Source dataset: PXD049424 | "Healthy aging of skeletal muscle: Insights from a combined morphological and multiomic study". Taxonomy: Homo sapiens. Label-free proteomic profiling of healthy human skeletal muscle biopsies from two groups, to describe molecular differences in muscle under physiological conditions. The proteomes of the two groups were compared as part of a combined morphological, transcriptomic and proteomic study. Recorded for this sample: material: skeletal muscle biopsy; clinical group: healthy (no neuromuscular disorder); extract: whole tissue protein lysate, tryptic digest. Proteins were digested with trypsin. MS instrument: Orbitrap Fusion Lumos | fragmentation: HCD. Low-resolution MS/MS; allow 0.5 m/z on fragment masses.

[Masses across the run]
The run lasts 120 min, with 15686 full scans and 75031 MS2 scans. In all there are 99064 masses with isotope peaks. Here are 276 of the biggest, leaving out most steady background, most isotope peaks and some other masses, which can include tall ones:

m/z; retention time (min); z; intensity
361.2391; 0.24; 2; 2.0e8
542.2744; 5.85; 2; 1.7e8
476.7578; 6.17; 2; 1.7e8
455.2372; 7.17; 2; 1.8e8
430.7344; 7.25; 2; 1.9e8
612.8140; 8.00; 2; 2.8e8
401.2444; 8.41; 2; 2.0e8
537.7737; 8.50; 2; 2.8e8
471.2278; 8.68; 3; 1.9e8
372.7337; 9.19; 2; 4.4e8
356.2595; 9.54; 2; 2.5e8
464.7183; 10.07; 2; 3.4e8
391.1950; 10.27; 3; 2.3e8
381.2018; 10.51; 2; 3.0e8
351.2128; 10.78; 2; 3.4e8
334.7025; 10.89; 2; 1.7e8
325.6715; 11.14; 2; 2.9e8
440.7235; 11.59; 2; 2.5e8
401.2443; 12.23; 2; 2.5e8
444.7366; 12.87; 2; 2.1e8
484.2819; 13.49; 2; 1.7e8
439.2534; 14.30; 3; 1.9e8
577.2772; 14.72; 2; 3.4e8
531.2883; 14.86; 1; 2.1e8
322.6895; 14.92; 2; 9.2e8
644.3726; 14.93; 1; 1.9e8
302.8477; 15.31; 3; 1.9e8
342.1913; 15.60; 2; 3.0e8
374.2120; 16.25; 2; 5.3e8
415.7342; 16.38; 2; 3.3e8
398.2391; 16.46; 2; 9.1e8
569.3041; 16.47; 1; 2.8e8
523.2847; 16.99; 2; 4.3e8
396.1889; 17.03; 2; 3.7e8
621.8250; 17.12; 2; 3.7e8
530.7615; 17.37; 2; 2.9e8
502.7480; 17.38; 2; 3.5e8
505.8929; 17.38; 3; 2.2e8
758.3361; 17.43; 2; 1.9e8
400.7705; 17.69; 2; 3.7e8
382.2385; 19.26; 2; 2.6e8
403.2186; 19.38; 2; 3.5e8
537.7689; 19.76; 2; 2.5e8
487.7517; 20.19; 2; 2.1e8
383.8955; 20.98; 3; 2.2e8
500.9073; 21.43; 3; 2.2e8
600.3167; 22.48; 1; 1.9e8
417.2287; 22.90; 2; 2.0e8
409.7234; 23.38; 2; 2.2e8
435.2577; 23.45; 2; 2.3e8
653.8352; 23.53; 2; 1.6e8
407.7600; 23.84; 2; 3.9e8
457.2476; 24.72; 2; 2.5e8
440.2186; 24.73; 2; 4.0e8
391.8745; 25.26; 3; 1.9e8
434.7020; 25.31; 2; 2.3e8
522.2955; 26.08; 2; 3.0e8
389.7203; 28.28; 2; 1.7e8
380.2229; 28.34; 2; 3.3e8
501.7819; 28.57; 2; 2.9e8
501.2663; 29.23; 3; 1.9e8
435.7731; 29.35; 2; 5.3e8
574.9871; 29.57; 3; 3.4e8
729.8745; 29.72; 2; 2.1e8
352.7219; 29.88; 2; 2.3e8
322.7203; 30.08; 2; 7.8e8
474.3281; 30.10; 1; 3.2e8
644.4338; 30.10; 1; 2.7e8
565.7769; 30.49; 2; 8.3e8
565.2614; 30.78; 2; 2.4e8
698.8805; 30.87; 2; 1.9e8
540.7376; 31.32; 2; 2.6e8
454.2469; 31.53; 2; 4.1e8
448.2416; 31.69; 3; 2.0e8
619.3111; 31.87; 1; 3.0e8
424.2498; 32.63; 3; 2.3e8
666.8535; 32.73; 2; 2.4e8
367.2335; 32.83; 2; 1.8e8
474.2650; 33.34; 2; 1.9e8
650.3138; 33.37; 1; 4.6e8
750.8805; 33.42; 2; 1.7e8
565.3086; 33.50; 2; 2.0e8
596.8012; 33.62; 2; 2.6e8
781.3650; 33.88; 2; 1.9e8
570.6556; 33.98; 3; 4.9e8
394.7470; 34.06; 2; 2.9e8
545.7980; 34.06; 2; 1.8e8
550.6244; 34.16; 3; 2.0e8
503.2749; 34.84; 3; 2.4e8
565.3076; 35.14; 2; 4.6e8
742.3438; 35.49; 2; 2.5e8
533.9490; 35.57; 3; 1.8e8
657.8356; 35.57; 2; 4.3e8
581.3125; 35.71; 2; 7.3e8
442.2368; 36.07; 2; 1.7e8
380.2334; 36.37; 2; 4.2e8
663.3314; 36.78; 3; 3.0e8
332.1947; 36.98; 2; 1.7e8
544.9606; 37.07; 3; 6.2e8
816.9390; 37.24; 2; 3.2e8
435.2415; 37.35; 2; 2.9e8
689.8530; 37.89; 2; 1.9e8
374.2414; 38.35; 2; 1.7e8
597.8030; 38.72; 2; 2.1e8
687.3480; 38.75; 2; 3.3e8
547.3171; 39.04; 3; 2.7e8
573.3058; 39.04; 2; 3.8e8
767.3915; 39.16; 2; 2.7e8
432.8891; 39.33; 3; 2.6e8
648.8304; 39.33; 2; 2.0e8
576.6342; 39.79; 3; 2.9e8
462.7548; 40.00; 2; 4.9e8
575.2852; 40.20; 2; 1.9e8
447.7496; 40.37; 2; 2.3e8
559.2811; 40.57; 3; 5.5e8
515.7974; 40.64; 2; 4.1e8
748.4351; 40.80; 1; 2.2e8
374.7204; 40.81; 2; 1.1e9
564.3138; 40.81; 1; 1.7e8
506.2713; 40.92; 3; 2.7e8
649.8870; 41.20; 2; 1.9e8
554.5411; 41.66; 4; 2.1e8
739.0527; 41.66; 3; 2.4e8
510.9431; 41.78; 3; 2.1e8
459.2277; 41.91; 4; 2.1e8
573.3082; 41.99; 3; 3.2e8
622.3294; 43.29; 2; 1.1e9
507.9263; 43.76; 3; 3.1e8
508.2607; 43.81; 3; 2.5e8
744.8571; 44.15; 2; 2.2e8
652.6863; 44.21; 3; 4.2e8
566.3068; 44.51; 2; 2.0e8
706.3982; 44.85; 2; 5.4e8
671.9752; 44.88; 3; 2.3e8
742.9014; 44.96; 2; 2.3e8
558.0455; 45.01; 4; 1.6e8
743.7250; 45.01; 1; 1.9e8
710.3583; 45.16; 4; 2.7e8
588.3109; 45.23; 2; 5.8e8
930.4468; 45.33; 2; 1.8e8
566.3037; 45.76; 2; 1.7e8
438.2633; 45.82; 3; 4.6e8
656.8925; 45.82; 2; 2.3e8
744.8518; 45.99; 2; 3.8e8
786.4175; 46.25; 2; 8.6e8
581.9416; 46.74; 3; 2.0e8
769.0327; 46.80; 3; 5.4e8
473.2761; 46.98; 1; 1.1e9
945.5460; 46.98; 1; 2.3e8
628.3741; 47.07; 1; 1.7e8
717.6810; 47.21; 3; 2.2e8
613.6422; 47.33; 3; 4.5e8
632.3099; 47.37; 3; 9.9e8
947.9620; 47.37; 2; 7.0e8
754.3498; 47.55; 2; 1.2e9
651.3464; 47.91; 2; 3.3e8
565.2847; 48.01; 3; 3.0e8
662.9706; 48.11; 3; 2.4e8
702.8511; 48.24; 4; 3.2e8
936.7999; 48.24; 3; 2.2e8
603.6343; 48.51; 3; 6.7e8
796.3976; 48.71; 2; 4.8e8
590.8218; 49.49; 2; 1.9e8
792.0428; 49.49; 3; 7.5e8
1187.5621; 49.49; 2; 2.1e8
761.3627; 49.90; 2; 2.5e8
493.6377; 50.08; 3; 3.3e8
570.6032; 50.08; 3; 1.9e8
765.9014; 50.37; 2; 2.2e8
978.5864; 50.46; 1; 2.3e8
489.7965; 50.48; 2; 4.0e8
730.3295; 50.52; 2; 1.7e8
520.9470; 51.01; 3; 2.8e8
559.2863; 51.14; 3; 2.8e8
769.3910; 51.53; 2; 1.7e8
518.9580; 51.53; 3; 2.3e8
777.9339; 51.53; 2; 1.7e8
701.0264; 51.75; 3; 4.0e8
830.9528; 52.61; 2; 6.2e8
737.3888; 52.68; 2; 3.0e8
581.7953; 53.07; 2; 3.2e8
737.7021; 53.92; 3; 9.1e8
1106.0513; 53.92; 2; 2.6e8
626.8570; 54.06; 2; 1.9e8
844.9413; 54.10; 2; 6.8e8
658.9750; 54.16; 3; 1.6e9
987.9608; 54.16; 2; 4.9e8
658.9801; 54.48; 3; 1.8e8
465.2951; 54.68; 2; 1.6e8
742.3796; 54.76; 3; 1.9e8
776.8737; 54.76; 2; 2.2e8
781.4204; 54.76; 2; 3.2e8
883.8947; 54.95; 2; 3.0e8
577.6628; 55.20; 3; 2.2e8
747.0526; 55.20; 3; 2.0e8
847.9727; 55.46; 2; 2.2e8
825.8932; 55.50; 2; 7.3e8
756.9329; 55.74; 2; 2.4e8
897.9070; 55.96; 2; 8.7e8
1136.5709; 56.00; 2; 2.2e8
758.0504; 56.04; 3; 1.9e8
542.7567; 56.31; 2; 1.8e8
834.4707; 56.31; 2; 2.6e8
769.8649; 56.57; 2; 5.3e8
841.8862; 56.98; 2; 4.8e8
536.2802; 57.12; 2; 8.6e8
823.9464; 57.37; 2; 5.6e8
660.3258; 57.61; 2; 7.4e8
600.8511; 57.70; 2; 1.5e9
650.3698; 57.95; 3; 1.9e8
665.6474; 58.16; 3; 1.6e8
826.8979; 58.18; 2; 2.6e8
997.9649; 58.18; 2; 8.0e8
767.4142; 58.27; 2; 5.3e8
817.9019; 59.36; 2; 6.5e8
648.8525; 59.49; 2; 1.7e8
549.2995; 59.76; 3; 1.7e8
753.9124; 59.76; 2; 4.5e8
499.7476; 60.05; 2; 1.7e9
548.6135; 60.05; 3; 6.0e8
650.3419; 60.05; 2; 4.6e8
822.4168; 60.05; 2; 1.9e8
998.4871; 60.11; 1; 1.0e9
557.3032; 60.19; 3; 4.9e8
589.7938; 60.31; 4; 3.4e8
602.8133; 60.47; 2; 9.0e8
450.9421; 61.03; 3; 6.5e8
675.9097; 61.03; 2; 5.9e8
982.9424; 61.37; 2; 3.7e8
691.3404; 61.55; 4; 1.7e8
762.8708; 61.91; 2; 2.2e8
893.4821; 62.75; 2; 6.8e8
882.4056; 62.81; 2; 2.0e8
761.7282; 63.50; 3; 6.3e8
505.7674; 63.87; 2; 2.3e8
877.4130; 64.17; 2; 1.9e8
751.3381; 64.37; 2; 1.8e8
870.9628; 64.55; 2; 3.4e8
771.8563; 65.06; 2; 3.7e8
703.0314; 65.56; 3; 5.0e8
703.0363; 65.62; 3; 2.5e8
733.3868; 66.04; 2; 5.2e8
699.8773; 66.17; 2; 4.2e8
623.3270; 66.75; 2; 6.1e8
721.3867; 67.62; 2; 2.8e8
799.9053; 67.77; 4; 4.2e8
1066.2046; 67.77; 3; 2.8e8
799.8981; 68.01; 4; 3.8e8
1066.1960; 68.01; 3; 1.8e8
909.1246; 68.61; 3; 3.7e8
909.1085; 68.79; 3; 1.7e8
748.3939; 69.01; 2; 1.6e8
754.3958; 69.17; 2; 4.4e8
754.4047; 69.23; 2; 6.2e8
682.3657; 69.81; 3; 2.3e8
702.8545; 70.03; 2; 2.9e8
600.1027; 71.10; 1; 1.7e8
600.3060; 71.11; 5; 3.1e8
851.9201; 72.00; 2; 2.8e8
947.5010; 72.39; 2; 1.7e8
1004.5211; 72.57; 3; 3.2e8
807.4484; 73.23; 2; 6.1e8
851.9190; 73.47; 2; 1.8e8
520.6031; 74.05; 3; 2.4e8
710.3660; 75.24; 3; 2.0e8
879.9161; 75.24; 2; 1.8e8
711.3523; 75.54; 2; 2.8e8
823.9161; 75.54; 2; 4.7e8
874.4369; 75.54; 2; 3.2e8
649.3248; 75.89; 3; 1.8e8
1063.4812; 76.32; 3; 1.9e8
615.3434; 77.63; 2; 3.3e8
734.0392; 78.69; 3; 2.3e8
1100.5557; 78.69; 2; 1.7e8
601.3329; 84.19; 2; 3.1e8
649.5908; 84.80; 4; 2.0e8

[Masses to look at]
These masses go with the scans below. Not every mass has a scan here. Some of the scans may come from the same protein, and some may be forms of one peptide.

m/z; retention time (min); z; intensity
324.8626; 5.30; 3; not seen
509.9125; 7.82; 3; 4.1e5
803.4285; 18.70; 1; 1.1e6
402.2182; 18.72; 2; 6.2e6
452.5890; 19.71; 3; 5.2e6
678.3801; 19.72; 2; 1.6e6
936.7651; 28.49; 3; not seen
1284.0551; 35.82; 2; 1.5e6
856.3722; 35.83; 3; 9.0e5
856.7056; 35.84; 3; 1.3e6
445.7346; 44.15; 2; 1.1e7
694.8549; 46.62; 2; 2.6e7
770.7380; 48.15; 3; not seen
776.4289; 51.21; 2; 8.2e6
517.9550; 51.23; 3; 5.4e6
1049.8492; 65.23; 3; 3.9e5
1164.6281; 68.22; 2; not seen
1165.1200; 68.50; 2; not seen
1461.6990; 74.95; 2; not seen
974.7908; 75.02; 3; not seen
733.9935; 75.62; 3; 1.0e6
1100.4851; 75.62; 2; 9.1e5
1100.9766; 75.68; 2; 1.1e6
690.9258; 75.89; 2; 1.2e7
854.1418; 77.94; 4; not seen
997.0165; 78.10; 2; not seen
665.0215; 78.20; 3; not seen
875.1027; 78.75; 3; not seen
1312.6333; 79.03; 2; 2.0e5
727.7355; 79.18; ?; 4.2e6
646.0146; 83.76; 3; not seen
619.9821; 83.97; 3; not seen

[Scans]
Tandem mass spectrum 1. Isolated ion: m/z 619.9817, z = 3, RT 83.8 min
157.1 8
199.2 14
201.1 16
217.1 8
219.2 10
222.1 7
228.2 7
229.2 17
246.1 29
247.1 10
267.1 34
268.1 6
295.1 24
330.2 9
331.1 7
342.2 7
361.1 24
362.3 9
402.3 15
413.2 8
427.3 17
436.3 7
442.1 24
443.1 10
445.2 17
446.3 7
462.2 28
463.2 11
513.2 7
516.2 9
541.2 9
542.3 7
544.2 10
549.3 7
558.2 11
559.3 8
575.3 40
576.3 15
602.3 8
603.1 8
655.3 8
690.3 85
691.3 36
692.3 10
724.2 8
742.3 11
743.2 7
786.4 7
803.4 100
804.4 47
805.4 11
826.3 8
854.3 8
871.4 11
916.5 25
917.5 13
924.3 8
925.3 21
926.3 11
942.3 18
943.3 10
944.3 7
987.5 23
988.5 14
Assignment: MYFVNSEAILDITDVK
Reliability: high, 99%
Alternatives: nothing close
Interpreted peaks: y2 (246.1) | y3 (361.1) | y4 (462.2) | y5 (575.3) | y6 (690.3) | y7 (803.4) | y7(2+) (402.3) | y8 (916.5) | y9 (987.5) | y11(2+) (602.3) | b2 (295.1) | b3 (442.1) | b4 (541.2) | b5 (655.3) | b6 (742.3) | b7 (871.4) | b8 (942.3) | y2-18 (228.2) | y4-17 (445.2) | y5-17 (558.2) | y7-17 (786.4) | b7-17 (854.3) | b8-18 (924.3) | a2 (267.1) | a4 (513.2) | y3 isotope (362.3) | y4-17 isotope (446.3) | y4 isotope (463.2) | y5 isotope (576.3) | y6 isotope (691.3) | y7 isotope (804.4) | y8 isotope (917.5) | b8 isotope (943.3) | y9 isotope (988.5)

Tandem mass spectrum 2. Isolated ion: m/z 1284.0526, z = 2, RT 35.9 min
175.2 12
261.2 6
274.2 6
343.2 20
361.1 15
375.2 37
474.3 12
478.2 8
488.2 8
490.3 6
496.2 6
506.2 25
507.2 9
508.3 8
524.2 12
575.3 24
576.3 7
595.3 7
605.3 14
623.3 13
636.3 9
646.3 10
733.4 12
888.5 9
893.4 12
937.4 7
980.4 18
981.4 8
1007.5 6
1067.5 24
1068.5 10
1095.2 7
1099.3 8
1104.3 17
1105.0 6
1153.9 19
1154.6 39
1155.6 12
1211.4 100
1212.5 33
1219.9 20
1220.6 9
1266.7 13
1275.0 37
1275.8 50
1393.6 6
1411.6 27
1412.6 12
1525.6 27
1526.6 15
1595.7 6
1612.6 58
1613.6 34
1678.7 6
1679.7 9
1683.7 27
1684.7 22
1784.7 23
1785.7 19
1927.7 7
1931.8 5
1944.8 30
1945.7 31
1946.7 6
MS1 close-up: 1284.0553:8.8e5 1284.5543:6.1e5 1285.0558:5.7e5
Assignment: DSGTYVC[+57.0215]TASNEAGSSSC[+57.0215]SATVTVR
Reliability: high, 99%
Alternatives: nothing close
Interpreted peaks: y1 (175.2) | y2 (274.2) | y3 (375.2) | y4 (474.3) | y5 (575.3) | y6 (646.3) | y7 (733.4) | y8 (893.4) | y9 (980.4) | y10 (1067.5) | y12 (1211.4) | y14 (1411.6) | y15 (1525.6) | y16 (1612.6) | y17 (1683.7) | y18 (1784.7) | y19 (1944.8) | b4 (361.1) | b5 (524.2) | b6 (623.3) | y14-18 (1393.6) | y16-17 (1595.7) | y19-17 (1927.7) | b4-18 (343.2) | b5-18 (506.2) | b6-18 (605.3) | b9-18 (937.4) | a5 (496.2) | a6 (595.3) | y11 or y22(2+) (1154.6) | precursor-18(2+) (1275.0) | precursor-17(2+) (1275.8) | b5-18 isotope (507.2) | y5 isotope (576.3) | y9 isotope (981.4) | y10 isotope (1068.5) | y12 isotope (1212.5) | y14 isotope (1412.6) | y15 isotope (1526.6) | y16 isotope (1613.6) | y17 isotope (1684.7) | y18 isotope (1785.7) | y19 isotope (1945.7)

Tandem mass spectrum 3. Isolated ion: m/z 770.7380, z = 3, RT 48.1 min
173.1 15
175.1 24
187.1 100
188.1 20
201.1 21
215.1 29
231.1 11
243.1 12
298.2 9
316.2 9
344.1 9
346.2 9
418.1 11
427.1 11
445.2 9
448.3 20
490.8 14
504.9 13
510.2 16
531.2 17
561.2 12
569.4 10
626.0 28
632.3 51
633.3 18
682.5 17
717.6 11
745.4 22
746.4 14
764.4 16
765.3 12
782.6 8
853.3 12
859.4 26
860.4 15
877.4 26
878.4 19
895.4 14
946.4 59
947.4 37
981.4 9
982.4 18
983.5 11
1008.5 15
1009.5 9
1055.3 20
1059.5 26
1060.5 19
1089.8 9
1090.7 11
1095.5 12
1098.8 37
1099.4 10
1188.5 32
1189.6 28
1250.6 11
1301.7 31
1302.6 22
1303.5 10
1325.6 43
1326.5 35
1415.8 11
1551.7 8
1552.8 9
Assignment: ISDAENKHILELSN[+0.9840]LTIQDR
Reliability: medium, 75%
Alternatives: ISDAENKHILELSNLTIQDR as its M+1 isotope, very low, 10%
Deamidation and a 13C precursor both add about 1 Da.
Interpreted peaks under the best match: y1 (175.1) | y3 (418.1) | y4 (531.2) | y5 (632.3) | y6 (745.4) | y7 (860.4) | y9 (1060.5) | y12 (1415.8) | y13 (1552.8) | y19(2+) (1098.8) | b2 (201.1) | b3 (316.2) | b8 (895.4) | b8(2+) (448.3) | b9 (1008.5) | b9(2+) (504.9) | b11 (1250.6) | b11(2+) (626.0) | b12(2+) (682.5) | b3-18 (298.2) | b8-18 (877.4) | b19-18(2+) (1059.5) | a2 (173.1) | b10(2+) or y14(3+) (561.2) | y5 isotope (633.3) | y6 isotope (746.4) | b9 isotope (1009.5)

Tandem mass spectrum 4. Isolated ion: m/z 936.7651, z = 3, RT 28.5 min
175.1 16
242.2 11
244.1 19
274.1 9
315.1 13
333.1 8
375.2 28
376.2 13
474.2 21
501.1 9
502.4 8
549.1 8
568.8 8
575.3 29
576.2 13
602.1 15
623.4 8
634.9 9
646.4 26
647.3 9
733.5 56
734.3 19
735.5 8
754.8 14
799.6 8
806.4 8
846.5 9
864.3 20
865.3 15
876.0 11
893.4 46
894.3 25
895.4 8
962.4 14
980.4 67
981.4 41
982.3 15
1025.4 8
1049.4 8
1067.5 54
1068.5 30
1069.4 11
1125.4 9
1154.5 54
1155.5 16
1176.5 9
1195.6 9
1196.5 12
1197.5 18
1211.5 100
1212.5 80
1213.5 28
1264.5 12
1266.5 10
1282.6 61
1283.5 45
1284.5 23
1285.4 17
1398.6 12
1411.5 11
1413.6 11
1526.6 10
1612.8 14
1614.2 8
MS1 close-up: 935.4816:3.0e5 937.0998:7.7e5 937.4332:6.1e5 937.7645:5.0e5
Compared with scan 2, this peptide measures about 241.18 Da heavier. Recurring here: that scan's y6, y7, y8, y9, y10, y12, y14 and y16. Shifted by that mass: that scan's b6 to 864.3 (b8 here).
Assignment: LKDSGTYVC[+57.0215]TASNEAGSSSC[+57.0215]SATVTVR
Reliability: high, 99%
Alternatives: nothing close
Interpreted peaks: y1 (175.1) | y2 (274.1) | y3 (375.2) | y4 (474.2) | y5 (575.3) | y6 (646.4) | y7 (733.5) | y8 (893.4) | y9 (980.4) | y10 (1067.5) | y11 (1154.5) | y12 (1211.5) | y13 (1282.6) | y14 (1411.5) | y16 (1612.8) | b2 (242.2) | b5 (501.1) | b8 (864.3) | b10 (1125.4) | b11 (1196.5) | b14 (1526.6) | b15(2+) (799.6) | y9-18 (962.4) | y10-18 (1049.4) | b8-18 (846.5) | b12-17 (1266.5) | y5 isotope (576.2) | y6 isotope (647.3) | y7 isotope (734.3) | y8 isotope (894.3) | y9 isotope (981.4) | y10 isotope (1068.5) | y11 isotope (1155.5) | y12 isotope (1212.5)

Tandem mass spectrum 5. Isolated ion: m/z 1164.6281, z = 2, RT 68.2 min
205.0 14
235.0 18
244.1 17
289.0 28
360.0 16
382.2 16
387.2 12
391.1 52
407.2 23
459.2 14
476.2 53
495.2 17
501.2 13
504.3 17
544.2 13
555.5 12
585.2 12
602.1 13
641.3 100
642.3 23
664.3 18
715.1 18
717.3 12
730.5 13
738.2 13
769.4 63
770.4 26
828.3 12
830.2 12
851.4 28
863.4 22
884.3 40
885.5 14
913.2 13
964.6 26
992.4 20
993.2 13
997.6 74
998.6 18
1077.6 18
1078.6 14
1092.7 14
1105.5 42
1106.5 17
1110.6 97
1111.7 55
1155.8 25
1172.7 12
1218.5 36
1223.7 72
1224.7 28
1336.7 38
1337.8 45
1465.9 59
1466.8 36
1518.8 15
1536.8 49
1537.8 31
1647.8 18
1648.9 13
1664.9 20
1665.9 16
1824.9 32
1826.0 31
Assignment: FGADIC[+57.0215]QAELIIIDKPHFIK
Reliability: high, 99%
Alternatives: nothing close
Interpreted peaks: y3 (407.2) | y4 (544.2) | y5 (641.3) | y6 (769.4) | y7 (884.3) | y8 (997.6) | y9 (1110.6) | y10 (1223.7) | y11 (1336.7) | y12 (1465.9) | y13 (1536.8) | y14 (1664.9) | y15 (1824.9) | y15(2+) (913.2) | b2 (205.0) | b4 (391.1) | b5 (504.3) | b6 (664.3) | b8 (863.4) | b9 (992.4) | b10 (1105.5) | b11 (1218.5) | y9-18 (1092.7) | y13-18 (1518.8) | y14-17 (1647.8) | a5 (476.2) | precursor-18(2+) (1155.8) | y5 isotope (642.3) | y6 isotope (770.4) | y7 isotope (885.5) | b9 isotope (993.2) | y8 isotope (998.6) | b10 isotope (1106.5) | y9 isotope (1111.7) | y10 isotope (1224.7) | y12 isotope (1466.8) | y13 isotope (1537.8) | y14-17 isotope (1648.9) | y14 isotope (1665.9) | y15 isotope (1826.0)

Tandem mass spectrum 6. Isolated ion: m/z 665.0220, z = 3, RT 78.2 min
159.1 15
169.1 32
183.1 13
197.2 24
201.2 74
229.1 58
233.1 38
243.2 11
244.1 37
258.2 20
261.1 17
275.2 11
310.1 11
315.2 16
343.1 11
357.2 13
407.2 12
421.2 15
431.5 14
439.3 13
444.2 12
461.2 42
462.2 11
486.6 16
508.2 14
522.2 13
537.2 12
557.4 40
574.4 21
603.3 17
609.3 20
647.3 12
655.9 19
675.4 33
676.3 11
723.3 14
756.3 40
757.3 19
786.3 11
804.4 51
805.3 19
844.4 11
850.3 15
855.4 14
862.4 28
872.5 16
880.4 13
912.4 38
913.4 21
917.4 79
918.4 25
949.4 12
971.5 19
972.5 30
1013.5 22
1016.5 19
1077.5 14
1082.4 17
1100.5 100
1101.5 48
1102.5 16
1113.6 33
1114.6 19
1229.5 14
Assignment: FIC[+57.0215]TVTGTPVIETIWQK
Reliability: high, 99%
Alternatives: nothing close
Interpreted peaks: y2 (275.2) | y3 (461.2) | y4 (574.4) | y5 (675.4) | y6 (804.4) | y7 (917.4) | y8 (1016.5) | y9 (1113.6) | y9(2+) (557.4) | b2 (261.1) | b3 (421.2) | b4 (522.2) | b8 (880.4) | y3-17 (444.2) | b2-18 (243.2) | b5-18 (603.3) | b8-18 (862.4) | a2 (233.1) | W immonium (159.1) | y3 isotope (462.2) | y5 isotope (676.3) | y6 isotope (805.3) | y7 isotope (918.4) | y9 isotope (1114.6)

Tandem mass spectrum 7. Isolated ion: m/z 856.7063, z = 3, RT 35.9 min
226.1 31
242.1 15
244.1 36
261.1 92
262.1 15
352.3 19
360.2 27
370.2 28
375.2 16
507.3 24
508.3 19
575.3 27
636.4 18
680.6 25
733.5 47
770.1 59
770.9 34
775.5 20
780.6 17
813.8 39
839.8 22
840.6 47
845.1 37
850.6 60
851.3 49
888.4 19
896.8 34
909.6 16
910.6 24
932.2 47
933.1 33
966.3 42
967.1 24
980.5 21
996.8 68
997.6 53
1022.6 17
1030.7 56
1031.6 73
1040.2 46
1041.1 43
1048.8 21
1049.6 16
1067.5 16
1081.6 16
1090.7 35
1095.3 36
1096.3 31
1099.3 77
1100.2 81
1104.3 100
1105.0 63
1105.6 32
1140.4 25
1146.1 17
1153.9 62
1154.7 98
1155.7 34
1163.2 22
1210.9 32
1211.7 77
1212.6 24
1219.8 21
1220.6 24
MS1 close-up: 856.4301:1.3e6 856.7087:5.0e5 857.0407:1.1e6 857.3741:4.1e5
Assignment: DSGTYVC[+57.0215]TASNEAGSSSC[+57.0215]SATVTVR as its M+1 isotope
Reliability: fairly high, 90%
Alternatives: nothing close
Interpreted peaks: y3 (375.2) | y5 (575.3) | y7 (733.5) | y9 (980.5) | y10 (1067.5) | y12 (1211.7) | y20(2+) (1022.6) | y21(2+) (1104.3) | b3-18 (242.1) | y11 or y22(2+) (1154.7) | precursor-18(3+) (850.6) | y12 isotope (1212.6)

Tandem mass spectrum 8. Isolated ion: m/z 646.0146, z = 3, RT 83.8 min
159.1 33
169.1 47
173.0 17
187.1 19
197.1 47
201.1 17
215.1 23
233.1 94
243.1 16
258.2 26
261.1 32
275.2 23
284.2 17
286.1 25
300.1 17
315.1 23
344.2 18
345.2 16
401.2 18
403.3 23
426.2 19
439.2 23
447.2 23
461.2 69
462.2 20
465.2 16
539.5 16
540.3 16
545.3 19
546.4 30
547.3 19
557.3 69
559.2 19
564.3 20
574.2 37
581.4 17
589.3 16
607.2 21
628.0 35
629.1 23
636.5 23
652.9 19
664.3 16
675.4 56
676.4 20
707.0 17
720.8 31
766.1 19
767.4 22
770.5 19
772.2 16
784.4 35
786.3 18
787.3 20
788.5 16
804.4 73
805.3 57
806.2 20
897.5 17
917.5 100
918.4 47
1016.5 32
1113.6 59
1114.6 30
Relative to scan 6, this peptide measures about 57.02 Da lighter. The peaks in common include scan 6's y3, y4, y5, y6, y7, y8, y9 and y9(2+). Shifted by that mass: that scan's b4 to 465.2.
Assignment: FICTVTGTPVIETIWQK
Reliability: high, 99%
Alternatives: nothing close
Interpreted peaks: y2 (275.2) | y3 (461.2) | y4 (574.2) | y5 (675.4) | y6 (804.4) | y7 (917.5) | y8 (1016.5) | y9 (1113.6) | y9(2+) (557.3) | y11(2+) (636.5) | b2 (261.1) | b4 (465.2) | b5 (564.3) | y6-18 (786.3) | b2-18 (243.1) | b4-18 (447.2) | a2 (233.1) | y6-17 or y14(2+) (787.3) | W immonium (159.1) | y3 isotope (462.2) | y5 isotope (676.4) | y7 isotope (918.4)

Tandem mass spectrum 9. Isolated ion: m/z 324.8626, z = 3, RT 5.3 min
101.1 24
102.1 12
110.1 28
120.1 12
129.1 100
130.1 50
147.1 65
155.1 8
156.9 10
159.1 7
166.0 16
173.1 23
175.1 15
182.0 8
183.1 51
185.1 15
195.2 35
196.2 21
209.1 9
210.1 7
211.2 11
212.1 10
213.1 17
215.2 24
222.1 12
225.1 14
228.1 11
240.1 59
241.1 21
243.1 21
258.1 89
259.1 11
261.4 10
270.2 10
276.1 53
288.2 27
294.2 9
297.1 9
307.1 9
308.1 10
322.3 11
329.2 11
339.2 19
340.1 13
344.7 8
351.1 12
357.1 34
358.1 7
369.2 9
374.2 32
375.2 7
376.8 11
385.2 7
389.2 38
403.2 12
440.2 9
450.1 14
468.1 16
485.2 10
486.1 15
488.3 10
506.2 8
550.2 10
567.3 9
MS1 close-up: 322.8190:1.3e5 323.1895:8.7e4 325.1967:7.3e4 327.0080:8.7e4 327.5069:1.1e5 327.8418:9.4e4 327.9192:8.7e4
Assignment: KEVQVIEK
Reliability: high, 99%
Alternatives: nothing close
Interpreted peaks: y1 (147.1) | y2 (276.1) | y3 (389.2) | y3(2+) (195.2) | y4 (488.3) | b2 (258.1) | b3 (357.1) | b4 (485.2) | b4(2+) (243.1) | y1-18 (129.1) | b2-18 (240.1) | a1 (101.1) | a3 (329.2)

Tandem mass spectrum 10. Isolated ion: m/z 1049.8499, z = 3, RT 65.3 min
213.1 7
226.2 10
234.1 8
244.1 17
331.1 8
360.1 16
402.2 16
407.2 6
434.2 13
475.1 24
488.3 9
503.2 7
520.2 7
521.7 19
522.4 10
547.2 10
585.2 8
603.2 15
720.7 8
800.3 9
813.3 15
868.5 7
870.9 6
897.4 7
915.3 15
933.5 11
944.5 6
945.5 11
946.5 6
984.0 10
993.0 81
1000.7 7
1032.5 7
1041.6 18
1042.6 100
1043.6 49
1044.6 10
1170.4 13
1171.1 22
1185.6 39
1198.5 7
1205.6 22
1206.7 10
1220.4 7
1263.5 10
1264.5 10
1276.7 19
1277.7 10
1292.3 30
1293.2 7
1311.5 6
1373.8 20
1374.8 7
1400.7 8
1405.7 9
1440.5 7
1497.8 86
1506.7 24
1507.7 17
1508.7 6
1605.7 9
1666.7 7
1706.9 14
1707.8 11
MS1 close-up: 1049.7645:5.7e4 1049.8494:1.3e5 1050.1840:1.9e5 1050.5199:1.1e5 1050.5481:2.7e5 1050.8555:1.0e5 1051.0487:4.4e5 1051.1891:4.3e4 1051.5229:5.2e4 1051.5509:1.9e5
Assignment: ASNEYGSVSC[+57.0215]TATLTVTEAYPPTFLSRPK
Reliability: high, 99%
Alternatives: nothing close
Interpreted peaks: y2 (244.1) | y8 (945.5) | y9 (1042.6) | y9(2+) (521.7) | y10 (1205.6) | y10(2+) (603.2) | y11 (1276.7) | y12 (1405.7) | y13 (1506.7) | y14 (1605.7) | y15 (1706.9) | y21(2+) (1170.4) | y22(2+) (1220.4) | y23(2+) (1263.5) | y24(2+) (1292.3) | y25(2+) (1373.8) | b4 (402.2) | y2-18 (226.2) | b5-18 (547.2) | b13-17 (1311.5) | y8 isotope (946.5) | y9 isotope (1043.6) | y10 isotope (1206.7) | y11 isotope (1277.7) | y13 isotope (1507.7) | y15 isotope (1707.8)

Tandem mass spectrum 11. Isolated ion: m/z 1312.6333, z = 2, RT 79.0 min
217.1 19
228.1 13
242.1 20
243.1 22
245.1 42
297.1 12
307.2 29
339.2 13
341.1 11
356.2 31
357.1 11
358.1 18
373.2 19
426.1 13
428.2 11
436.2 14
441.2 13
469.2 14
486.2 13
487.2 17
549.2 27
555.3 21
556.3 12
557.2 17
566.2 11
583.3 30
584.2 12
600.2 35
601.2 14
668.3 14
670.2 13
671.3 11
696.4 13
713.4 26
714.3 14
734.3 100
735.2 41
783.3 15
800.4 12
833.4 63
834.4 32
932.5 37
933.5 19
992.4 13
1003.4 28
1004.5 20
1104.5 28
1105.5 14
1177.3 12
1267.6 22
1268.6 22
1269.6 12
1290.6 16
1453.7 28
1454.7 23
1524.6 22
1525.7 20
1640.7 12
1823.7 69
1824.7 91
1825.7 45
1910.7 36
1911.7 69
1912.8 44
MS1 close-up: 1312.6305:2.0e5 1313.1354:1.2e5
Assignment: LMLQNISPSDAGEYTAVVGQ[+0.9840]LEC[+57.0215]K
Reliability: low, 55%
Alternatives: LMLQNISPSDAGEYTAVVGQLEC[+57.0215]K as its M+1 isotope, very low, 5%
Deamidation and a 13C precursor both add about 1 Da.
Interpreted peaks under the best match: y2 (307.2) | y3 (436.2) | y4 (549.2) | y8 (933.5) | y9 (1004.5) | y10 (1105.5) | y11 (1268.6) | y13 (1454.7) | y14 (1525.7) | y15 (1640.7) | y17 (1824.7) | y18 (1911.7) | b2 (245.1) | b3 (358.1) | b4 (486.2) | b5 (600.2) | b6 (713.4) | b7 (800.4) | b2-17 (228.1) | b3-17 (341.1) | b4-17 (469.2) | b5-17 (583.3) | b6-17 (696.4) | b7-17 (783.3) | a2 (217.1) | b5-17 isotope (584.2) | b5 isotope (601.2) | b6 isotope (714.3) | y11 isotope (1269.6) | y17 isotope (1825.7) | y18 isotope (1912.8)

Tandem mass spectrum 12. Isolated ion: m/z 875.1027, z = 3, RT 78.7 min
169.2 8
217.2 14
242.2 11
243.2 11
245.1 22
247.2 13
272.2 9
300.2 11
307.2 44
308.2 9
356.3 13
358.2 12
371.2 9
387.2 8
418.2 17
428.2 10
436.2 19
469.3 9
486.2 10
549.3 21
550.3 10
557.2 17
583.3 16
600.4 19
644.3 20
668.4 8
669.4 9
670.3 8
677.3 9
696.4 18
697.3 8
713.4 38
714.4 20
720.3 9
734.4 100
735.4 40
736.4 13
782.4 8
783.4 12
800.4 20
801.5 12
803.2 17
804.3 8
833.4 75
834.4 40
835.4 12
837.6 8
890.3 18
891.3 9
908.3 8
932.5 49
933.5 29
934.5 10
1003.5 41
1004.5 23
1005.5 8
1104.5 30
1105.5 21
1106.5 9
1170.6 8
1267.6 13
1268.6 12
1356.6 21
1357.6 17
Assignment: LMLQNISPSDAGEYTAVVGQLEC[+57.0215]K
Reliability: fairly high, 90%
Alternatives: nothing close
Interpreted peaks: y2 (307.2) | y3 (436.2) | y4 (549.3) | y5 (677.3) | y6 (734.4) | y7 (833.4) | y8 (932.5) | y9 (1003.5) | y10 (1104.5) | y11 (1267.6) | b2 (245.1) | b3 (358.2) | b4 (486.2) | b5 (600.4) | b6 (713.4) | b7 (800.4) | b11 (1170.6) | b13 (1356.6) | y3-18 (418.2) | b4-17 (469.3) | b5-17 (583.3) | b6-17 (696.4) | b7-18 (782.4) | b7-17 (783.4) | b16-18(2+) (837.6) | a2 (217.2) | y4 isotope (550.3) | b6-17 isotope (697.3) | b6 isotope (714.4) | y6 isotope (735.4) | b7 isotope (801.5) | y7 isotope (834.4) | y8 isotope (933.5) | y9 isotope (1004.5) | y10 isotope (1105.5) | y11 isotope (1268.6) | b13 isotope (1357.6)

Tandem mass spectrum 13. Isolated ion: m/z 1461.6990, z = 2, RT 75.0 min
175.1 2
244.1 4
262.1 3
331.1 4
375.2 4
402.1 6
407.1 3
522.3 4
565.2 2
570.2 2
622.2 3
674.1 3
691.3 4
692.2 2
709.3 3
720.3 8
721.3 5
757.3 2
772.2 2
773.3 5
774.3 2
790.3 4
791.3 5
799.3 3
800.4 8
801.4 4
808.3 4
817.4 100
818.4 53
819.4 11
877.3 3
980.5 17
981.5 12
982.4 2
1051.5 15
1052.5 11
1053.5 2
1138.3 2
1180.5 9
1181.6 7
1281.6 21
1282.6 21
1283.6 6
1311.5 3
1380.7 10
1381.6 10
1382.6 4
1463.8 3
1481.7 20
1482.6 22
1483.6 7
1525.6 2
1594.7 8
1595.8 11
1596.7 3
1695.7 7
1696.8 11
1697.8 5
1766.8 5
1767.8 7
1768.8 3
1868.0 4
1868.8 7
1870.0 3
Compared with scan 10, this peptide measures about 225.14 Da lighter. Shared peaks include scan 10's b4. Moved by the same mass: that scan's y8 to 720.3 (y6 here), y9 to 817.4 (y7 here), y10 to 980.5 (y8 here), y11 to 1051.5 (y9 here), y12 to 1180.5 (y10 here).
Assignment: ASNEYGSVSC[+57.0215]TATLTVTEAYPPTFLSR
Reliability: high, 99%
Alternatives: nothing close
Interpreted peaks: y1 (175.1) | y2 (262.1) | y3 (375.2) | y4 (522.3) | y6 (720.3) | y7 (817.4) | y8 (980.5) | y9 (1051.5) | y10 (1180.5) | y11 (1281.6) | y12 (1380.7) | y13 (1481.7) | y14 (1594.7) | y15 (1695.7) | y16 (1766.8) | y17 (1868.0) | b4 (402.1) | b5 (565.2) | b6 (622.2) | b7 (709.3) | b8 (808.3) | y2-18 (244.1) | y7-18 (799.3) | y7-17 (800.4) | y13-18 (1463.8) | b7-18 (691.3) | b8-18 (790.3) | b8-17 (791.3) | b9-18 (877.3) | b11-18 (1138.3) | b13-17 (1311.5) | b15-17 (1525.6) | y7-17 isotope (801.4) | y7 isotope (818.4) | y8 isotope (981.5) | y9 isotope (1052.5) | y10 isotope (1181.6) | y11 isotope (1282.6) | y12 isotope (1381.6) | y13 isotope (1482.6)

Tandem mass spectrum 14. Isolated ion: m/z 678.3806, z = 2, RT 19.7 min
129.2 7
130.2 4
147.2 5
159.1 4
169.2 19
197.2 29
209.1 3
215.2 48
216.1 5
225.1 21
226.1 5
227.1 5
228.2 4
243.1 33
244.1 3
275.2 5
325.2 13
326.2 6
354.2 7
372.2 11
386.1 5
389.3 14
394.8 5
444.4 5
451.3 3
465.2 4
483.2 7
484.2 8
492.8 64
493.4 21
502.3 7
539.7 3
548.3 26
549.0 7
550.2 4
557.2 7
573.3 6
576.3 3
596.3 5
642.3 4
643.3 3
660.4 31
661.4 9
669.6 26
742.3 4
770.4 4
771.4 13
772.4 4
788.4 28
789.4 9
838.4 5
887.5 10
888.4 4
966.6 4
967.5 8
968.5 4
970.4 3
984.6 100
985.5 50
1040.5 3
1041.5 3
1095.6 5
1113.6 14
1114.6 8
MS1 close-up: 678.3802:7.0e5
Assignment: ELEPVQSAINKK
Reliability: high, 99%
Alternatives: nothing close
Interpreted peaks: y1 (147.2) | y2 (275.2) | y3 (389.3) | y4 (502.3) | y5 (573.3) | y6 (660.4) | y7 (788.4) | y7(2+) (394.8) | y8 (887.5) | y8(2+) (444.4) | y9 (984.6) | y9(2+) (492.8) | y10 (1113.6) | b2 (243.1) | b3 (372.2) | b9 (967.5) | y1-18 (129.2) | y6-18 (642.3) | y7-18 (770.4) | y7-17 (771.4) | y9-18 (966.6) | y10-18 (1095.6) | y10-18(2+) (548.3) | b2-18 (225.1) | b3-18 (354.2) | b4-18 (451.3) | a2 (215.2) | precursor-18(2+) (669.6) | y6 isotope (661.4) | y7-17 isotope (772.4) | y7 isotope (789.4) | y8 isotope (888.4) | b9 isotope (968.5) | y9 isotope (985.5) | y10 isotope (1114.6)

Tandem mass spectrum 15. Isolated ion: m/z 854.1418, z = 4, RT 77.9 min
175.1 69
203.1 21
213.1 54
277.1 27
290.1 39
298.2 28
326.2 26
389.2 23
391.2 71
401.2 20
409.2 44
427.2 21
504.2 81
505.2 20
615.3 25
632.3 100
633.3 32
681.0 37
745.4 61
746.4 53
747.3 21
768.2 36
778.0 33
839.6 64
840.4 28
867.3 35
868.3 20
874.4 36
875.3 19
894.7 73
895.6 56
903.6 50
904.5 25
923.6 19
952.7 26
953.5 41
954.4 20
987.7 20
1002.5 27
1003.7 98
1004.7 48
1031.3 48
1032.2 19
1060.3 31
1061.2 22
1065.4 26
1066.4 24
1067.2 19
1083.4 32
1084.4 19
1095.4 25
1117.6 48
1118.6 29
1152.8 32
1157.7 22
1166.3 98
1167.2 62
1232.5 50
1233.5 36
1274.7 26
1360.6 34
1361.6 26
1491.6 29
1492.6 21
Assignment: AMFEC[+57.0215]EVSEPDITVQWMKDDQELQITDR
Reliability: high, 99%
Alternatives: nothing close
Interpreted peaks: y1 (175.1) | y2 (290.1) | y3 (391.2) | y4 (504.2) | y5 (632.3) | y6 (745.4) | y7 (874.4) | y8 (1002.5) | y10 (1232.5) | y11 (1360.6) | y11(2+) (681.0) | y12 (1491.6) | y14(2+) (903.6) | y16(2+) (1003.7) | y17(2+) (1060.3) | y19(2+) (1166.3) | y19(3+) (778.0) | b2 (203.1) | b6 (768.2) | b7 (867.3) | b9 (1083.4) | y5-17 (615.3) | b9-18 (1065.4) | y15(2+) or b16-18(2+) (952.7) | y9 or y18(2+) (1117.6) | y4 isotope (505.2) | y5 isotope (633.3) | b7 isotope (868.3) | y7 isotope (875.3) | b9 isotope (1084.4) | y10 isotope (1233.5) | y11 isotope (1361.6) | y12 isotope (1492.6)

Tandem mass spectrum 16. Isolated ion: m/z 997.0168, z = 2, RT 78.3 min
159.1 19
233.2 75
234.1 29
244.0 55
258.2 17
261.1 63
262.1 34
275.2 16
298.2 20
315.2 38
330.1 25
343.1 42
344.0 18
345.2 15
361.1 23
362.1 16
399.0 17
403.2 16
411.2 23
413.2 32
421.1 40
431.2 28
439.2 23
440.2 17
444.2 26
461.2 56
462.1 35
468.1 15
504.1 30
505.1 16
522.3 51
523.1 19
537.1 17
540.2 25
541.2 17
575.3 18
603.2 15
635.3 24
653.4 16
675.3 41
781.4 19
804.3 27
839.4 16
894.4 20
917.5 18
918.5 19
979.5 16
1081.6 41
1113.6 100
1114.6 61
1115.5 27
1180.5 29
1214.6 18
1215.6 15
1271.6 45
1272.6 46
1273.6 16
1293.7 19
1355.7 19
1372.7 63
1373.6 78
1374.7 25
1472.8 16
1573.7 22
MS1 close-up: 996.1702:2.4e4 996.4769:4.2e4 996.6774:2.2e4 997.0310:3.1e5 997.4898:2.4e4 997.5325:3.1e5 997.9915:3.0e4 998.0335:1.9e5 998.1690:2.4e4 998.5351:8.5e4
The same neutral mass as scan 6, in a different charge state and at about the same time. Shared peaks include that scan's b3, b4, y2, y3, y5, y6, y7 and y9.
Assignment: FIC[+57.0215]TVTGTPVIETIWQK
Reliability: fairly high, 90%
Alternatives: nothing close
Interpreted peaks: y2 (275.2) | y3 (461.2) | y5 (675.3) | y6 (804.3) | y7 (917.5) | y9 (1113.6) | y10 (1214.6) | y11 (1271.6) | y12 (1372.7) | b2 (261.1) | b3 (421.1) | b4 (522.3) | y2-17 (258.2) | y3-17 (444.2) | y12-17 (1355.7) | b3-18 (403.2) | b4-18 (504.1) | b5-18 (603.2) | a2 (233.2) | W immonium (159.1) | y9 isotope (1114.6) | y10 isotope (1215.6)

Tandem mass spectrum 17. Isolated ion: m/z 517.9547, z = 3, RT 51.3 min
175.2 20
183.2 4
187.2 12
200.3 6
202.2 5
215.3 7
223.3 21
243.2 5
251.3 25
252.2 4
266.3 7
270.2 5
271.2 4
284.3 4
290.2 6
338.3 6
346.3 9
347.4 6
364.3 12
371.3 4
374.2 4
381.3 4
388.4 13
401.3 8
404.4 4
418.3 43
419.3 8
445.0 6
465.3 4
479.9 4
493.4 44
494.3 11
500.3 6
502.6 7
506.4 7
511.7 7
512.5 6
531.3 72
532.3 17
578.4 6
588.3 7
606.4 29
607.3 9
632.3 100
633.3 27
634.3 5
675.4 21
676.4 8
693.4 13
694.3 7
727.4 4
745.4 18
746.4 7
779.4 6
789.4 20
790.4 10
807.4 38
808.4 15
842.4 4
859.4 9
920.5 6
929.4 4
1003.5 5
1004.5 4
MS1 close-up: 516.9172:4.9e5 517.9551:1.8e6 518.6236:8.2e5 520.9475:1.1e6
Assignment: HILELSNLTIQDR
Reliability: high, 99%
Alternatives: nothing close
Interpreted peaks: y1 (175.2) | y2 (290.2) | y3 (418.3) | y4 (531.3) | y5 (632.3) | y6 (745.4) | y7 (859.4) | b2 (251.3) | b3 (364.3) | b4 (493.4) | b5 (606.4) | b6 (693.4) | b7 (807.4) | b7(2+) (404.4) | b8 (920.5) | b3-18 (346.3) | b5-18 (588.3) | b6-18 (675.4) | b7-18 (789.4) | a2 (223.3) | y3 isotope (419.3) | b4 isotope (494.3) | y4 isotope (532.3) | b5 isotope (607.3) | y5 isotope (633.3) | b6-18 isotope (676.4) | b6 isotope (694.3) | y6 isotope (746.4) | b7-18 isotope (790.4) | b7 isotope (808.4)

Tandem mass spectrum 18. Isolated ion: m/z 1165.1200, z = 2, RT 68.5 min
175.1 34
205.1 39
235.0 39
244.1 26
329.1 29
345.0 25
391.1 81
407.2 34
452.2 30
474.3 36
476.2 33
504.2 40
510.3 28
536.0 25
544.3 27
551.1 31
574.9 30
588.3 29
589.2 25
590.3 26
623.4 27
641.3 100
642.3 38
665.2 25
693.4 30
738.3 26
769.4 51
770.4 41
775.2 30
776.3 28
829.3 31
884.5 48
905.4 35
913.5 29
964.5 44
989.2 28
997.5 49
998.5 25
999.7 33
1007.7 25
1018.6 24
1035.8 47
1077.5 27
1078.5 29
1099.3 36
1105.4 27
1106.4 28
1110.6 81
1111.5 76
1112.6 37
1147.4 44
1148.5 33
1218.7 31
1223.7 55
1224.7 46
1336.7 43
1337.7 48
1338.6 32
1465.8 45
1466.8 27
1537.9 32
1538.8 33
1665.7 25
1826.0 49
Against scan 5, the neutral mass is about 0.98 Da heavier. Recurring here: that scan's y6, y7, y8, y9, y10, y11, y12 and y15(2+).
Assignment: FGADIC[+57.0215]Q[+0.9840]AELIIIDKPHFIK
Reliability: medium, 70%
Alternatives: nothing close
Interpreted peaks: y3 (407.2) | y4 (544.3) | y5 (641.3) | y6 (769.4) | y7 (884.5) | y8 (997.5) | y9 (1110.6) | y10 (1223.7) | y11 (1336.7) | y12 (1465.8) | y14 (1665.7) | y15 (1826.0) | y15(2+) (913.5) | b2 (205.1) | b4 (391.1) | b5 (504.2) | b10 (1106.4) | y5-18 (623.4) | y17-18(2+) (1018.6) | b7-18 (775.2) | a5 (476.2) | y5 isotope (642.3) | y8 isotope (998.5) | y10 isotope (1224.7) | y12 isotope (1466.8)

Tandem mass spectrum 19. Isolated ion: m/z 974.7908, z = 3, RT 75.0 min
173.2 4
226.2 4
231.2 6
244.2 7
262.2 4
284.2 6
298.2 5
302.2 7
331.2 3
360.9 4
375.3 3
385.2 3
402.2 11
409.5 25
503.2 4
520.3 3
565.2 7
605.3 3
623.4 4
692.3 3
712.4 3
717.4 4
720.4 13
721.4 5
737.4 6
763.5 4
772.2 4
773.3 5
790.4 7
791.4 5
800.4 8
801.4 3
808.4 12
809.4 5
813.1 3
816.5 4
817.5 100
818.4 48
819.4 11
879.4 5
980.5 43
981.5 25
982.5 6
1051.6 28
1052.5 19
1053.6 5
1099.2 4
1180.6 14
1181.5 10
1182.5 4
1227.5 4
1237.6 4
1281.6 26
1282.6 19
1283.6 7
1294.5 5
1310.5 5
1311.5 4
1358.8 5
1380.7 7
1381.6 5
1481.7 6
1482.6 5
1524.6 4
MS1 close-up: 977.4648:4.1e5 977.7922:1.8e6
Same neutral mass as scan 13, in a different charge state and at about the same time. Shared peaks include scan 13's y6, y7, y8, y9, y10, y11, y12 and y13.
Assignment: ASNEYGSVSC[+57.0215]TATLTVTEAYPPTFLSR
Reliability: fairly high, 90%
Alternatives: nothing close
Interpreted peaks: y2 (262.2) | y3 (375.3) | y5 (623.4) | y6 (720.4) | y7 (817.5) | y7(2+) (409.5) | y8 (980.5) | y9 (1051.6) | y10 (1180.6) | y11 (1281.6) | y12 (1380.7) | y13 (1481.7) | b4 (402.2) | b5 (565.2) | b8 (808.4) | b12 (1227.5) | y2-18 (244.2) | y7-17 (800.4) | b4-17 (385.2) | b7-17 (692.3) | b8-18 (790.4) | b13-18 (1310.5) | b14-18(2+) (712.4) | y7-17 isotope (801.4) | b8 isotope (809.4) | y7 isotope (818.4) | y8 isotope (981.5) | y9 isotope (1052.5) | y10 isotope (1181.5) | y11 isotope (1282.6) | y12 isotope (1381.6) | y13 isotope (1482.6)

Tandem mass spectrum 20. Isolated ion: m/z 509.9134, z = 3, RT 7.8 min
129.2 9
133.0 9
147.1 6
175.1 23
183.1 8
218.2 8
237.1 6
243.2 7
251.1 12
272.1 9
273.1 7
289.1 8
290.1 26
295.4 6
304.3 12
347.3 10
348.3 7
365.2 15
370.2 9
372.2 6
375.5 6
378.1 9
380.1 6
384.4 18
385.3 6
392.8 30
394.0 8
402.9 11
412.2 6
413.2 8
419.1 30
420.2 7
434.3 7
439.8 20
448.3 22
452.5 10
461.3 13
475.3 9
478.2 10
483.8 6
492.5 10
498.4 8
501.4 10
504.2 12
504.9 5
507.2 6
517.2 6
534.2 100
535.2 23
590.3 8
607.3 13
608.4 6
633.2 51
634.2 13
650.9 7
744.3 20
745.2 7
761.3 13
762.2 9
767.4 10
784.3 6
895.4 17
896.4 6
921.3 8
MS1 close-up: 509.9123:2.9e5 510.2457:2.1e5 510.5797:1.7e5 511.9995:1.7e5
Assignment: KVHLEC[+57.0215]QVDEDR
Reliability: high, 99%
Alternatives: nothing close
Interpreted peaks: y1 (175.1) | y2 (290.1) | y3 (419.1) | y4 (534.2) | y5 (633.2) | y6 (761.3) | y7 (921.3) | y10(2+) (650.9) | b3 (365.2) | b3(2+) (183.1) | b4 (478.2) | b5 (607.3) | b5(2+) (304.3) | b6 (767.4) | b6(2+) (384.4) | b7 (895.4) | b7(2+) (448.3) | y2-18 (272.1) | y6-17 (744.3) | y6-18(2+) (372.2) | b3-18 (347.3) | b5-17 (590.3) | precursor-18(3+) (504.2) | y3 isotope (420.2) | y4 isotope (535.2) | b5 isotope (608.4) | y5 isotope (634.2) | y6-17 isotope (745.2) | b7 isotope (896.4)

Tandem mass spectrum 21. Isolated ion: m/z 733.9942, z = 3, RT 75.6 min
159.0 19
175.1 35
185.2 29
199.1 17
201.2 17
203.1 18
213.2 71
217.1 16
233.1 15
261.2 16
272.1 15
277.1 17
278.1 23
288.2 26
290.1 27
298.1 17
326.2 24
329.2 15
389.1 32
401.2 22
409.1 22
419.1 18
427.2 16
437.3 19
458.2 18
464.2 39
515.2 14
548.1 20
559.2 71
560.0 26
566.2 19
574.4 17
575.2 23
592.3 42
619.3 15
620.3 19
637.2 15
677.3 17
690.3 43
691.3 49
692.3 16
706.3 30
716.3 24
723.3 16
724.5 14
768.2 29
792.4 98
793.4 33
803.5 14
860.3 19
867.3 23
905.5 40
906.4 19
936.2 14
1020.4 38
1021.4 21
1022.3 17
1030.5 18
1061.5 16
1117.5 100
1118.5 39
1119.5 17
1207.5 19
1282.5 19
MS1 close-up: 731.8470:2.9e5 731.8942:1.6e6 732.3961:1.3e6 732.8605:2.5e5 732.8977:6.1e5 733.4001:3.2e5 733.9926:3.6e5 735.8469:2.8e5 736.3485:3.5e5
Relative to scan 15, the neutral mass is about 1213.58 Da lighter. Shared peaks include that scan's b2, b6 and b7. Moved by the same mass, divided by the ion's charge: scan 15's y12 to 278.1 (y2 here), y19(2+) to 559.2 (y9(2+) here).
Assignment: AMFEC[+57.0215]EVSEPDITVQWMK
Reliability: high, 99%
Alternatives: nothing close
Interpreted peaks: y2 (278.1) | y3 (464.2) | y4 (592.3) | y5 (691.3) | y6 (792.4) | y7 (905.5) | y8 (1020.4) | y9 (1117.5) | y9(2+) (559.2) | b2 (203.1) | b6 (768.2) | b7 (867.3) | y4-17 (575.2) | b8-18 (936.2) | a2 (175.1) | W immonium (159.0) | y5 isotope (692.3) | y6 isotope (793.4) | y7 isotope (906.4) | y8 isotope (1021.4) | y9 isotope (1118.5)

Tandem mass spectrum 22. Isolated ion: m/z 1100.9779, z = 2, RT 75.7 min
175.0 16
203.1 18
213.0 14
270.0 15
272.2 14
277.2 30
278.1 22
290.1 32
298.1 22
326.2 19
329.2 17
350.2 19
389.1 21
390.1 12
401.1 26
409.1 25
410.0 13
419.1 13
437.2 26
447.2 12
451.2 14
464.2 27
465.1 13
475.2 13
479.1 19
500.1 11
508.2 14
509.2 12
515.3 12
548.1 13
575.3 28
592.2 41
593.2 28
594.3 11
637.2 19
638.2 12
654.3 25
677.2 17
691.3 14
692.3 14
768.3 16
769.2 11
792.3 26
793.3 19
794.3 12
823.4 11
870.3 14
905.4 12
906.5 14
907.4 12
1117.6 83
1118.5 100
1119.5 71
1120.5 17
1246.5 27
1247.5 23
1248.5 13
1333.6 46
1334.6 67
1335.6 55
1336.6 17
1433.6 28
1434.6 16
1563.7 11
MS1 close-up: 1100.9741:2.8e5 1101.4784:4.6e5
Against scan 21, the neutral mass is about 0.98 Da heavier. Recurring here: that scan's b2, b6, y2 and y3.
Assignment: AMFEC[+57.0215]EVSEPDITVQ[+0.9840]WMK
Reliability: medium, 75%
Alternatives: nothing close
Interpreted peaks: y2 (278.1) | y3 (464.2) | y4 (593.2) | y5 (692.3) | y6 (793.3) | y7 (906.5) | y9 (1118.5) | y10 (1247.5) | y11 (1334.6) | y12 (1433.6) | b2 (203.1) | b3 (350.2) | b4 (479.1) | b6 (768.3) | y3-17 (447.2) | a2 (175.0) | a4 (451.2) | y4 isotope (594.3) | y6 isotope (794.3) | y9 isotope (1119.5) | y10 isotope (1248.5) | y11 isotope (1335.6) | y12 isotope (1434.6)

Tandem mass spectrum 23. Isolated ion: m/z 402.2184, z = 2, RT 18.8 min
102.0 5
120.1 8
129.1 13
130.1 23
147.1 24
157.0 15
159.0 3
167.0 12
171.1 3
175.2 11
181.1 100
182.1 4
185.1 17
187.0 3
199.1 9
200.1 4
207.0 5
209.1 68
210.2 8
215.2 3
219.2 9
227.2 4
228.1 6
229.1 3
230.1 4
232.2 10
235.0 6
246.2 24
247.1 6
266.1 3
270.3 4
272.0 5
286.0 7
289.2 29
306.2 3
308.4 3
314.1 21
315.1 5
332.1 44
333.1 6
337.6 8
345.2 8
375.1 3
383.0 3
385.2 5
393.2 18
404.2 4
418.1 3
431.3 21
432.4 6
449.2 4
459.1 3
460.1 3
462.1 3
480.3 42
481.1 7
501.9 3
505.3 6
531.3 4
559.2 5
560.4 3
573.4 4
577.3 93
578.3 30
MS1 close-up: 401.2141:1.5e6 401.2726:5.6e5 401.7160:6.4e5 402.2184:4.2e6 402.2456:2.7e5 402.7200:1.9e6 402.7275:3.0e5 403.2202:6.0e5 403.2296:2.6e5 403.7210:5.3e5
Assignment: EPPSFVK
Reliability: high, 99%
Alternatives: nothing close
Interpreted peaks: y1 (147.1) | y2 (246.2) | y4 (480.3) | y5 (577.3) | y5(2+) (289.2) | y1-18 (129.1) | y1-17 (130.1) | y2-18 (228.1) | b2-18 (209.1) | b3-18 (306.2) | a1 (102.0) | a2 (199.1) | F immonium (120.1) | y4 isotope (481.1) | y5 isotope (578.3)

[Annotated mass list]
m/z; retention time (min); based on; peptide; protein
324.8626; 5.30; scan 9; KEVQVIEK; TTN
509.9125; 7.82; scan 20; KVHLEC[+57.0215]QVDEDR; TTN
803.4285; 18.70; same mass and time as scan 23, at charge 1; EPPSFVK; TTN
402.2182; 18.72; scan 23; EPPSFVK; TTN
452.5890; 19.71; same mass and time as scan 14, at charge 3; ELEPVQSAINKK; TTN
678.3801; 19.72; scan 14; ELEPVQSAINKK; TTN
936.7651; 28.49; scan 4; LKDSGTYVC[+57.0215]TASNEAGSSSC[+57.0215]SATVTVR; TTN
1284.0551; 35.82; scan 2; DSGTYVC[+57.0215]TASNEAGSSSC[+57.0215]SATVTVR; TTN
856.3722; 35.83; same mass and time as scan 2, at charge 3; DSGTYVC[+57.0215]TASNEAGSSSC[+57.0215]SATVTVR; TTN
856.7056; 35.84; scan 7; DSGTYVC[+57.0215]TASNEAGSSSC[+57.0215]SATVTVR as its M+1 isotope; TTN
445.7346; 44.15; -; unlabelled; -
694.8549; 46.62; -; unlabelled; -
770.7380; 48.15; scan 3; ISDAENKHILELSN[+0.9840]LTIQDR (uncertain); TTN
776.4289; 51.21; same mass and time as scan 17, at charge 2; HILELSNLTIQDR; TTN
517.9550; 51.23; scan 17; HILELSNLTIQDR; TTN
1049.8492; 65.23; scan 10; ASNEYGSVSC[+57.0215]TATLTVTEAYPPTFLSRPK; TTN
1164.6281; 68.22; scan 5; FGADIC[+57.0215]QAELIIIDKPHFIK; TTN
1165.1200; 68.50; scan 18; FGADIC[+57.0215]Q[+0.9840]AELIIIDKPHFIK (uncertain); TTN, if the peptide is right
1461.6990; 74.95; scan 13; ASNEYGSVSC[+57.0215]TATLTVTEAYPPTFLSR; TTN
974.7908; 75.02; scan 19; ASNEYGSVSC[+57.0215]TATLTVTEAYPPTFLSR; TTN
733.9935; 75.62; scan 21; AMFEC[+57.0215]EVSEPDITVQWMK; TTN
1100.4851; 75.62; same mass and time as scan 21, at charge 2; AMFEC[+57.0215]EVSEPDITVQWMK; TTN
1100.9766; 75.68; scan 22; AMFEC[+57.0215]EVSEPDITVQ[+0.9840]WMK (uncertain); TTN, if the peptide is right
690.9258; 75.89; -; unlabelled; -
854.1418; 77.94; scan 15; AMFEC[+57.0215]EVSEPDITVQWMKDDQELQITDR; TTN
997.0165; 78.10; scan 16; FIC[+57.0215]TVTGTPVIETIWQK; TTN
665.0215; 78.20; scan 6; FIC[+57.0215]TVTGTPVIETIWQK; TTN
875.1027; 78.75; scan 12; LMLQNISPSDAGEYTAVVGQLEC[+57.0215]K; TTN
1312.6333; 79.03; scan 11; LMLQNISPSDAGEYTAVVGQ[+0.9840]LEC[+57.0215]K (uncertain); TTN, if the peptide is right
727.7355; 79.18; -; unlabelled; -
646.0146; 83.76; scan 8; FICTVTGTPVIETIWQK; TTN
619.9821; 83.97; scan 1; MYFVNSEAILDITDVK; TTN

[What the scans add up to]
- Scans 1, 2, 3, 4, 5, 6, 7, 8, 9, 10, 12, 13, 14, 15, 16, 17, 19, 20, 21 and 23: 16 peptides of Titin (TTN, Q8WZ42). These scans cover residues 2851-2874, 3075-3102, 3154-3161, 4457-4485, 4497-4513, 4526-4545, 4556-4598, 4635-4668 and 4713-4728 of its 34350 residues. Scans 11, 18 and 22 may belong here too.